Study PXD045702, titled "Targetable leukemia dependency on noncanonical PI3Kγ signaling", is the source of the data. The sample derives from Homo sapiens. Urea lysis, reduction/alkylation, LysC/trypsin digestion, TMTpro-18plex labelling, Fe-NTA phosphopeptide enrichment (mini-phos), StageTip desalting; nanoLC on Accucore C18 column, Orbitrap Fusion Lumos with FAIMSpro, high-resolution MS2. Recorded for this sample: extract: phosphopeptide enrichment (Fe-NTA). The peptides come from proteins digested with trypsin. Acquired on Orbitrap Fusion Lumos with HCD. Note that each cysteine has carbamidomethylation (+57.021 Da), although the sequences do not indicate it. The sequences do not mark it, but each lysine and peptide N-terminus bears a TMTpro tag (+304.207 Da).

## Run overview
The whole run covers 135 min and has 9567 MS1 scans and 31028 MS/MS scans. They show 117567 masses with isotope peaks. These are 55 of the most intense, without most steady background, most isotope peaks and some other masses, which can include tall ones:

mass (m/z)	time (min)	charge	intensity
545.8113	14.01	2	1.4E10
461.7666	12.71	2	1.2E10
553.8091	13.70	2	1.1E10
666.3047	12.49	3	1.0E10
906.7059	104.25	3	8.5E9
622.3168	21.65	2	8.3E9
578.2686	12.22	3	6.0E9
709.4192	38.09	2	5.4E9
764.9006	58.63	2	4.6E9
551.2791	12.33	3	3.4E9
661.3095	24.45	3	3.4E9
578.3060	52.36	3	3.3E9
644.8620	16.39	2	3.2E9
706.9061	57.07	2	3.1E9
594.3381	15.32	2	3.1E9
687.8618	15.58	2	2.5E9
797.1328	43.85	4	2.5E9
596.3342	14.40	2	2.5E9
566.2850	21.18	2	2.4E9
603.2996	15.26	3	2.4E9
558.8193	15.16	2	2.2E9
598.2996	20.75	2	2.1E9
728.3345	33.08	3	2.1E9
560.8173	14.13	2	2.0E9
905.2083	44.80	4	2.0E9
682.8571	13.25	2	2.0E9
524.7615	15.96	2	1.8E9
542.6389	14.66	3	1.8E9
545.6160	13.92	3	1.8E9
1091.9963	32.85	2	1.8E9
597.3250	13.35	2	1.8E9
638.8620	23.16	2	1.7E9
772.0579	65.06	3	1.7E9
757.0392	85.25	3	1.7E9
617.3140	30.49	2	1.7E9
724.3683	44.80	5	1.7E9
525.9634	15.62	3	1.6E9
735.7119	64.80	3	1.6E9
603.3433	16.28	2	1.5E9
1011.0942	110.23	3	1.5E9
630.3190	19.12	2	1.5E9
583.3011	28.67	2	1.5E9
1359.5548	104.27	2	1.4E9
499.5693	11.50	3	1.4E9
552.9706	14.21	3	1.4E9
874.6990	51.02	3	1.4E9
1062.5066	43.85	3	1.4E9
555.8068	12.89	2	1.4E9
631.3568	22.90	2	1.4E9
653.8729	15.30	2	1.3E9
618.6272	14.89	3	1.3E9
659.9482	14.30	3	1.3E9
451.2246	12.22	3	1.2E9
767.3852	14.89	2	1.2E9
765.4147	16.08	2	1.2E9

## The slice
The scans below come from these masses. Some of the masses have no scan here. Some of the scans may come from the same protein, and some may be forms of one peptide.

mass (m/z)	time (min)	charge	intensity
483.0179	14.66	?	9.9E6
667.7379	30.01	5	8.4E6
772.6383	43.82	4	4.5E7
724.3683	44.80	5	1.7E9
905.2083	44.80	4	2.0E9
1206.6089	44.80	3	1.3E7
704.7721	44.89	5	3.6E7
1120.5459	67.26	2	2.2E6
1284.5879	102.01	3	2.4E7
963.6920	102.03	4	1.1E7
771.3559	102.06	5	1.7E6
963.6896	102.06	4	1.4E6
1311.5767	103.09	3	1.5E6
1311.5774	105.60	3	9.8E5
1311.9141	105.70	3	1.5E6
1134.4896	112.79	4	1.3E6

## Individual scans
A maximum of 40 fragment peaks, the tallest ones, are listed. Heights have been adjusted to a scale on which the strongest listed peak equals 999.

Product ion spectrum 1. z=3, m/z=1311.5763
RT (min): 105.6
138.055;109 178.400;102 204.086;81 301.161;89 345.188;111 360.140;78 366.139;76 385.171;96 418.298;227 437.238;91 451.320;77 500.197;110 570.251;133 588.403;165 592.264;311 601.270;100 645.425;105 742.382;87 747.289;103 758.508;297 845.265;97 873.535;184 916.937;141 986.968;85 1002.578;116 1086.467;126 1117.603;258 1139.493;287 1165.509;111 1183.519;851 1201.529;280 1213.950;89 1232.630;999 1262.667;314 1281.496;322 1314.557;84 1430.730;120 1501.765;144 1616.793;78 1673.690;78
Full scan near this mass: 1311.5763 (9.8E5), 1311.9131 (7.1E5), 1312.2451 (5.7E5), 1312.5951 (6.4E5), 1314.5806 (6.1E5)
Ranked matches:
#1 LGLGIDEDDPTADDTSAAVTEEMPPLEGDDDTS[+79.9663]R picked at isotope +1 [65%]
#2 LGLGIDEDDPTADDTSAAVTEEMPPLEGDDDT[+79.9663]SR picked at isotope +1 [35%]
Source protein: Heat shock protein HSP 90-alpha (HSP90AA1, P07900)
Fragment ions, taking the likeliest candidate: 1232.63 (b9), 1183.52 (y11-98), 1281.50 (y11), 592.26 (y11-98(2+)), 758.51 (b5), 1117.60 (b8), 418.30 (b1), 873.54 (b6), 588.40 (b3), 1501.77 (b12), 1086.47 (y10-98), 1430.73 (b11), 1002.58 (b7), 345.19 (y3-98), 500.20 (PTADD internal), 645.43 (b4), 747.29 (y7-98), 845.27 (y7), 385.17 (DPTA internal), 437.24 (PPLE internal), 1314.56 (y12-98), 1616.79 (b13), 1673.69 (y15-98), 360.14 (TEE internal)

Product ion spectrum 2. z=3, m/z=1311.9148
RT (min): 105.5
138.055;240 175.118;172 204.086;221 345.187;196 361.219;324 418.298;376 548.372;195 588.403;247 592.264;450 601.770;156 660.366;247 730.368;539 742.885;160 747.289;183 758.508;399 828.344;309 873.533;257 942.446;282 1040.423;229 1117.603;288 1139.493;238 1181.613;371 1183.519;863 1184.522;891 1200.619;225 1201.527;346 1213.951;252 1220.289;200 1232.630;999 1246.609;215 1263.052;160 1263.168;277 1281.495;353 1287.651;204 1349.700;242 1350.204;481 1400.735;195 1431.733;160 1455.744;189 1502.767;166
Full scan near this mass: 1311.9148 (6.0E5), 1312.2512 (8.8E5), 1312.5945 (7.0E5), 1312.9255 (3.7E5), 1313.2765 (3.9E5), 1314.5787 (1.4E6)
Ranked matches:
#1 LGLGIDEDDPTADDTSAAVTEEMPPLEGDDDTS[+79.9663]R picked at isotope +2 [65%]
#2 LGLGIDEDDPTADDTSAAVTEEMPPLEGDDDT[+79.9663]SR picked at isotope +2 [20%]
Source protein: Heat shock protein HSP 90-alpha (HSP90AA1, P07900)
Fragment ions, taking the likeliest candidate: 1232.63 (b9), 1184.52 (y11-98 M+1), 1183.52 (y11-98), 592.26 (y11-98(2+)), 758.51 (b5), 418.30 (b1), 1281.50 (y11), 1117.60 (b8), 873.53 (b6), 588.40 (b3), 345.19 (y3-98), 747.29 (y7-98), 175.12 (y1)

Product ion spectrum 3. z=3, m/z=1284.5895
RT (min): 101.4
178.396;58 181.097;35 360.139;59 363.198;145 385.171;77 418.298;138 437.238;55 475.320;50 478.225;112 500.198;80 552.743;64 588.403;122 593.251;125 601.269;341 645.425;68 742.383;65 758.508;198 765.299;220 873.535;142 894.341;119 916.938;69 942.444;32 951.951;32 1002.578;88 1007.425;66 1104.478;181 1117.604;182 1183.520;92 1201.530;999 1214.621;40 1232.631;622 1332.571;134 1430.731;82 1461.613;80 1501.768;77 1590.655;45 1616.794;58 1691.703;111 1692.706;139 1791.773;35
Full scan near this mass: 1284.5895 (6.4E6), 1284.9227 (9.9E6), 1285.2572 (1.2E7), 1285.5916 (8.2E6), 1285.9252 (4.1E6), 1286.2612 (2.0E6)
Ranked matches:
#1 LGLGIDEDDPTADDTSAAVTEEMPPLEGDDDTSR [99%]
Source protein: Heat shock protein HSP 90-alpha (HSP90AA1, P07900)
Fragment ions: 1201.53 (y11), 1232.63 (b9), 601.27 (y11(2+)), 765.30 (y7), 758.51 (b5), 1117.60 (b8), 1104.48 (y10), 363.20 (y3), 873.54 (b6), 1692.71 (y15 M+1), 418.30 (b1), 1332.57 (y12), 593.25 (y5), 588.40 (b3), 894.34 (y8), 478.23 (y4), 1691.70 (y15), 1183.52 (y11-18), 1002.58 (b7), 1430.73 (b11), 1461.61 (y13), 500.20 (PTADD internal), 1501.77 (b12), 385.17 (DPTA internal), 645.43 (b4), 1007.43 (y9), 552.74 (y10(2+)), 360.14 (TEE internal), 1616.79 (b13), 437.24 (PPLE internal), 475.32 (b2), 1590.66 (y14), 1214.62 (b9-18)

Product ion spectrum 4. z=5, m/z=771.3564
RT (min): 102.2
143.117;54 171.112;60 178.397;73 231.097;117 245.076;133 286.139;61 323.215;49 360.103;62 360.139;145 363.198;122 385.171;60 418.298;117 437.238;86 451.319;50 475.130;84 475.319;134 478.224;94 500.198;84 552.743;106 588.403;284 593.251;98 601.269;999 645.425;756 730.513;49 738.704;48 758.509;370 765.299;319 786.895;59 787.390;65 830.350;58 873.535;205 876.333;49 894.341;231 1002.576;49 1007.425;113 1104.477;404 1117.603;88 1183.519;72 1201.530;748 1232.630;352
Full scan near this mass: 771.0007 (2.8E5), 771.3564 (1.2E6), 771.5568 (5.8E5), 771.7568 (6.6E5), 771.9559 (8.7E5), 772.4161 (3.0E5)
Ranked matches:
#1 LGLGIDEDDPTADDTSAAVTEEMPPLEGDDDTSR picked at isotope +1 [99%]
Source protein: Heat shock protein HSP 90-alpha (HSP90AA1, P07900)
Fragment ions: 601.27 (y11(2+)), 645.43 (b4), 1201.53 (y11), 1104.48 (y10), 758.51 (b5), 1232.63 (b9), 765.30 (y7), 588.40 (b3), 894.34 (y8), 873.54 (b6), 360.14 (TEE internal), 475.32 (b2), 245.08 (DE internal), 363.20 (y3), 231.10 (TE internal), 418.30 (b1), 1007.43 (y9), 552.74 (y10(2+)), 593.25 (y5), 478.22 (y4), 1117.60 (b8), 437.24 (PPLE internal), 500.20 (PTADD internal), 475.13 (DEDD internal), 1183.52 (y11-18), 360.10 (DED internal), 286.14 (GID internal), 385.17 (DPTA internal), 171.11 (GL internal), 143.12 (GL-28 internal), 730.51 (a5), 876.33 (y8-18), 1002.58 (b7)

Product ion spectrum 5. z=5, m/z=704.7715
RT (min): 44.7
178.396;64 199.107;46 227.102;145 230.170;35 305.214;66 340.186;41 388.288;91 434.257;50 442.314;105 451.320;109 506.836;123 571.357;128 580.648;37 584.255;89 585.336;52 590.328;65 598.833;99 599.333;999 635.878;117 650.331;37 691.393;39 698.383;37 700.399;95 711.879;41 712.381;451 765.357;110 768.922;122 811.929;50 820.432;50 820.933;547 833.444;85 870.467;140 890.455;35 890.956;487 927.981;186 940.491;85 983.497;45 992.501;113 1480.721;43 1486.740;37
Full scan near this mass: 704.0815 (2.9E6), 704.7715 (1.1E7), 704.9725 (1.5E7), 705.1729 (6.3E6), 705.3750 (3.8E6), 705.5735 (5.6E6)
Ranked matches:
#1 ESEDKPEIEDVGS[-18.0106]DEEEEKK [80%]
Source protein: Heat shock protein HSP 90-alpha (HSP90AA1, P07900), if the peptide is right
Fragment ions: 599.33 (b5(2+)), 820.93 (y9(2+)), 890.96 (b10(2+)), 712.38 (b7(2+)), 927.98 (y11(2+)), 227.10 (PE internal), 870.47 (y10(2+)), 571.36 (y4(2+)), 506.84 (y3(2+)), 768.92 (b8(2+)), 635.88 (y5(2+)), 992.50 (y12(2+)), 765.36 (b4), 451.32 (y1), 442.31 (y2(2+)), 700.40 (y6(2+)), 584.26 (PEIED internal), 940.49 (b11(2+)), 833.44 (b9(2+)), 305.21 (intact tag), 590.33 (b5-18(2+)), 811.93 (y9-18(2+)), 820.43 (EEEK internal), 434.26 (b1), 199.11 (PE-28 internal), 983.50 (y12-18(2+)), 340.19 (PEI internal), 691.39 (y6-18(2+)), 580.65 (y10(3+)), 650.33 (b3)

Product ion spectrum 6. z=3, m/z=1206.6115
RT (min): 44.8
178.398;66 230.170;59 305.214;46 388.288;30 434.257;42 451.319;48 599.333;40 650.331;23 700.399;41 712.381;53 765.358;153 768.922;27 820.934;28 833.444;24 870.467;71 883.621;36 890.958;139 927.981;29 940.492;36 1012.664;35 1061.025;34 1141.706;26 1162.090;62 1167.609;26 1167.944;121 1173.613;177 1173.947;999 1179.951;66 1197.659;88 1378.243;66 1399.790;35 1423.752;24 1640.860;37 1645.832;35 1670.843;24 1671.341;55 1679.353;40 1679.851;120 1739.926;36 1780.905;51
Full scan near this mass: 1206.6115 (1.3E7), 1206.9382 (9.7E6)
Ranked matches:
#1 ESEDKPEIEDVGS[+79.9663]DEEEEKK [99%]
Source protein: Heat shock protein HSP 90-alpha (HSP90AA1, P07900)
Fragment ions: 1173.95 (precursor-98(3+)), 765.36 (b4), 890.96 (b10(2+)), 1197.66 (b5), 870.47 (y10-98(2+)), 1378.24 (y16-98(2+)), 1162.09 (y15-98(2+)), 712.38 (b7(2+)), 1780.91 (b10), 451.32 (y1), 305.21 (intact tag), 434.26 (b1), 700.40 (y6(2+)), 599.33 (b5(2+)), 1640.86 (y9-98), 1739.93 (y10-98), 940.49 (b11(2+)), 883.62 (y2), 1012.66 (y3), 1399.79 (y6), 1061.03 (b14-98(2+)), 927.98 (y11-98(2+)), 820.93 (y9-98(2+)), 768.92 (b8(2+)), 1141.71 (y4), 1423.75 (b7), 833.44 (b9(2+)), 650.33 (b3)

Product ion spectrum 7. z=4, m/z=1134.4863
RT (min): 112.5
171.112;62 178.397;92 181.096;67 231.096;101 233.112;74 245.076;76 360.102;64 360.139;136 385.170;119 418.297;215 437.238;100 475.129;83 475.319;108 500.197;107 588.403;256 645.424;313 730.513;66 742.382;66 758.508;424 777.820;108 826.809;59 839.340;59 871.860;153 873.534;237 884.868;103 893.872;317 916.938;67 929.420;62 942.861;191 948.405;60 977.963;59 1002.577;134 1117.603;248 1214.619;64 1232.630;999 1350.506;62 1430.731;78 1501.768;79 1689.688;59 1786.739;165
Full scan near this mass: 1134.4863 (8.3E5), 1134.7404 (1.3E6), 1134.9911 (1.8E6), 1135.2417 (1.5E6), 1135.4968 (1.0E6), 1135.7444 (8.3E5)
Against scan 3, this peptide measures about 683.17 Da heavier. The peaks in common include that scan's b4, b5, b6, b7, b8, b9, b11 and b12. Moved by the same mass, divided by the ion's charge: scan 3's y11(2+) to 942.86 (y16(2+) here).
Ranked matches:
#1 LGLGIDEDDPTADDTSAAVTEEMPPLEGDDDTS[+79.9663]RMEEVD [60%]
#2 LGLGIDEDDPTADDTSAAVTEEMPPLEGDDDT[+79.9663]SRMEEVD [25%]
Source protein: Heat shock protein HSP 90-alpha (HSP90AA1, P07900)
Fragment ions, taking the likeliest candidate: 1232.63 (b9), 758.51 (b5), 893.87 (y16-98(2+)), 645.42 (b4), 588.40 (b3), 1117.60 (b8), 873.53 (b6), 418.30 (b1), 942.86 (y16(2+)), 1786.74 (y16-98), 360.14 (TEE internal), 1002.58 (b7), 385.17 (DPTA internal), 475.32 (b2), 500.20 (PTADD internal), 231.10 (TE internal), 437.24 (PPLE internal), 475.13 (DEDD internal), 1501.77 (b12), 1430.73 (b11), 245.08 (DE internal), 233.11 (y2), 730.51 (a5), 1214.62 (b9-18), 360.10 (DED internal), 171.11 (GL internal), 1350.51 (y12-98), 948.41 (y8-98), 1689.69 (y15-98)

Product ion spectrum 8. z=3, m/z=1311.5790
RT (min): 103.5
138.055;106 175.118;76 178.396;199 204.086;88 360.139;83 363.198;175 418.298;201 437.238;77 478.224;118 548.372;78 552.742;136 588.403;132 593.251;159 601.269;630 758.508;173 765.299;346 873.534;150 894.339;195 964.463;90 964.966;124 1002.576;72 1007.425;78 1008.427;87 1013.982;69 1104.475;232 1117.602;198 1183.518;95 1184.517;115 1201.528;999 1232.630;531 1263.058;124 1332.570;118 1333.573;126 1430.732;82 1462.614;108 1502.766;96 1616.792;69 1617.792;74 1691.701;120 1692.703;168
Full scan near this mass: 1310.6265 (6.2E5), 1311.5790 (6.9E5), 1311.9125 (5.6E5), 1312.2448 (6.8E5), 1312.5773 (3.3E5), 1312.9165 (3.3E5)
Ranked matches:
#1 LGLGIDEDDPTADDTS[+79.9663]AAVTEEMPPLEGDDDTSR picked at isotope +1 [65%]
#2 LGLGIDEDDPTADDT[+79.9663]SAAVTEEMPPLEGDDDTSR picked at isotope +1 [30%]
Source protein: Heat shock protein HSP 90-alpha (HSP90AA1, P07900)
Fragment ions, taking the likeliest candidate: 1201.53 (y11), 601.27 (y11(2+)), 1232.63 (b9), 765.30 (y7), 1104.48 (y10), 418.30 (b1), 1117.60 (b8), 894.34 (y8), 363.20 (y3), 758.51 (b5), 1692.70 (y15 M+1), 593.25 (y5), 873.53 (b6), 552.74 (y10(2+)), 588.40 (b3), 1333.57 (y12 M+1), 1691.70 (y15), 478.22 (y4), 1332.57 (y12), 1184.52 (y11-18 M+1), 1183.52 (y11-18), 1008.43 (y9 M+1), 360.14 (TEE internal), 1430.73 (b11), 1007.43 (y9), 437.24 (PPLE internal), 175.12 (y1), 1617.79 (b13 M+1), 1002.58 (b7), 1616.79 (b13)

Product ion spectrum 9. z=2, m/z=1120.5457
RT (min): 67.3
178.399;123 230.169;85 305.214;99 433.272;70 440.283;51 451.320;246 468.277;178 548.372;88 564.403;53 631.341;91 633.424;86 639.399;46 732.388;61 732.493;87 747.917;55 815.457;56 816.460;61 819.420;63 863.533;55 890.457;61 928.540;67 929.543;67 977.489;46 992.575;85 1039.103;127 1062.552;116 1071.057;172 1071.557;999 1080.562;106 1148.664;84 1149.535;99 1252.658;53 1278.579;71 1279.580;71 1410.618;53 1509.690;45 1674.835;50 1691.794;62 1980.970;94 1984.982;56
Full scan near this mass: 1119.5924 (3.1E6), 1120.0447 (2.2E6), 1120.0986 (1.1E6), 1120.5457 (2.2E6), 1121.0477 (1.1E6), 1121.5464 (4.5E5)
Ranked matches:
#1 YYTSASGDEMVS[+79.9663]LK picked at isotope +1 [99%]
Source protein: Heat shock protein HSP 90-alpha (HSP90AA1, P07900)
Fragment ions: 1071.56 (precursor-98(2+) M+1), 451.32 (y1), 468.28 (b1), 1071.06 (precursor-98(2+)), 1149.54 (b8), 305.21 (intact tag), 631.34 (b2), 732.49 (y4-98), 633.42 (y3-98), 992.58 (y6-98), 1279.58 (b9 M+1), 1278.58 (b9), 819.42 (b4), 890.46 (b5), 732.39 (b3), 863.53 (y5-98), 564.40 (y2), 440.28 (a1), 977.49 (b6)

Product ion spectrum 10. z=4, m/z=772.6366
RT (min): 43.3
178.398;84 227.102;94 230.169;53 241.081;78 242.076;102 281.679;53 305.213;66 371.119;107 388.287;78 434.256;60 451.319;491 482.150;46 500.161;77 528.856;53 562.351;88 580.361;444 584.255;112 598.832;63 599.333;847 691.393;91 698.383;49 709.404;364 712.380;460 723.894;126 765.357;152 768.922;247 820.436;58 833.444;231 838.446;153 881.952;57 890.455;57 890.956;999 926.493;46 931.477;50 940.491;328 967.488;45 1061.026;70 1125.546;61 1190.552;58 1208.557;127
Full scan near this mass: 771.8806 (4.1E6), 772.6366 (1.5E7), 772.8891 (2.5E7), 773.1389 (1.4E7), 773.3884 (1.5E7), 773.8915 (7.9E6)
Relative to scan 6, the neutral mass is about 530.30 Da lighter. The peaks in common include scan 6's b4, b5(2+), b7(2+), b8(2+), b9(2+), b10(2+), b11(2+) and y1.
Ranked matches:
#1 ESEDKPEIEDVGS[-18.0106]DEEEEK [85%]
Source protein: Heat shock protein HSP 90-alpha (HSP90AA1, P07900)
Fragment ions: 890.96 (b10(2+)), 599.33 (b5(2+)), 451.32 (y1), 712.38 (b7(2+)), 580.36 (y2), 709.40 (y3), 940.49 (b11(2+)), 768.92 (b8(2+)), 833.44 (b9(2+)), 838.45 (y4), 765.36 (b4), 1208.56 (y8), 584.26 (PEIED internal), 371.12 (GS[-18.0106]DE internal), 242.08 (GS[-18.0106]D internal), 227.10 (PE internal), 691.39 (y3-18), 562.35 (y2-18), 1061.03 (b14(2+)), 305.21 (intact tag), 1125.55 (b15(2+)), 434.26 (b1), 820.44 (y4-18), 1190.55 (y8-18), 881.95 (b10-18(2+)), 281.68 (y2-18(2+)), 931.48 (b11-18(2+)), 967.49 (y5)

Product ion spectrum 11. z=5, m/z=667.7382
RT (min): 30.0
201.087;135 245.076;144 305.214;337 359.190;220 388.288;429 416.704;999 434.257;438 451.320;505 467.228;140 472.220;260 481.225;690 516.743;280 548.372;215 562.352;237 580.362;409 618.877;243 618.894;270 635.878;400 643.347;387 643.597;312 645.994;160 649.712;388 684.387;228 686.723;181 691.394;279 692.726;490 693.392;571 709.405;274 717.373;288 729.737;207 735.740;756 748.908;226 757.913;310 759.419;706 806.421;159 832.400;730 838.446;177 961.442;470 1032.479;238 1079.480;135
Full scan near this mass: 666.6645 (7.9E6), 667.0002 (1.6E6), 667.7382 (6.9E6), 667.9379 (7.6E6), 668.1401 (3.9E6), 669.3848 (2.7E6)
Ranked matches:
#1 EVS[+79.9663]DDEAEEKEDKEEEK [99%]
Source protein: Heat shock protein HSP 90-alpha (HSP90AA1, P07900)
Fragment ions: 735.74 (y10(3+)), 832.40 (b5-98), 759.42 (y11(3+)), 693.39 (y6(2+)), 451.32 (y1), 692.73 (y9(3+)), 961.44 (b6-98), 434.26 (b1), 580.36 (y2), 635.88 (y5(2+)), 649.71 (y8(3+)), 305.21 (intact tag), 757.91 (y7(2+)), 717.37 (b4-98), 691.39 (y3-18), 709.41 (y3), 1032.48 (b7-98), 562.35 (y2-18), 684.39 (y6-18(2+)), 748.91 (y7-18(2+)), 838.45 (y4), 806.42 (EKED internal), 245.08 (DE internal), 201.09 (EA internal)

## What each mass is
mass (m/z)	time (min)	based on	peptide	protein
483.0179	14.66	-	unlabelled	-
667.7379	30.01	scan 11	EVS[+79.9663]DDEAEEKEDKEEEK	HSP90AA1
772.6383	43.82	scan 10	ESEDKPEIEDVGS[-18.0106]DEEEEK	HSP90AA1
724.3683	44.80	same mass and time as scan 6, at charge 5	ESEDKPEIEDVGS[+79.9663]DEEEEKK	HSP90AA1
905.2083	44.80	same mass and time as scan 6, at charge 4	ESEDKPEIEDVGS[+79.9663]DEEEEKK	HSP90AA1
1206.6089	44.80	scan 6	ESEDKPEIEDVGS[+79.9663]DEEEEKK	HSP90AA1
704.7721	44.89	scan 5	ESEDKPEIEDVGS[-18.0106]DEEEEKK (uncertain)	HSP90AA1, if the peptide is right
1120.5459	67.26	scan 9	YYTSASGDEMVS[+79.9663]LK picked at isotope +1	HSP90AA1
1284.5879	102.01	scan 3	LGLGIDEDDPTADDTSAAVTEEMPPLEGDDDTSR	HSP90AA1
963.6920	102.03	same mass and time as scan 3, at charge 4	LGLGIDEDDPTADDTSAAVTEEMPPLEGDDDTSR	HSP90AA1
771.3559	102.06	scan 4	LGLGIDEDDPTADDTSAAVTEEMPPLEGDDDTSR picked at isotope +1	HSP90AA1
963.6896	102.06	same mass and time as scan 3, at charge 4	LGLGIDEDDPTADDTSAAVTEEMPPLEGDDDTSR	HSP90AA1
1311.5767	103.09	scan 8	LGLGIDEDDPTADDTS[+79.9663]AAVTEEMPPLEGDDDTSR picked at isotope +1 (site uncertain)	HSP90AA1
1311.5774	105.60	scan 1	LGLGIDEDDPTADDTSAAVTEEMPPLEGDDDTS[+79.9663]R picked at isotope +1 (site uncertain)	HSP90AA1
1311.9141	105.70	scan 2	LGLGIDEDDPTADDTSAAVTEEMPPLEGDDDTS[+79.9663]R picked at isotope +2 (site uncertain)	HSP90AA1
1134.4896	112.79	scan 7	LGLGIDEDDPTADDTSAAVTEEMPPLEGDDDTS[+79.9663]RMEEVD (site uncertain)	HSP90AA1

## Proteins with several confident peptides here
- Scans 1, 2, 3, 4, 6, 7, 8, 9, 10 and 11: 6 peptides of Heat shock protein HSP 90-alpha (HSP90AA1, P07900). These scans cover residues 229-245, 251-270, 465-478 and 694-732 of its 732 residues. Scan 5 may belong here too.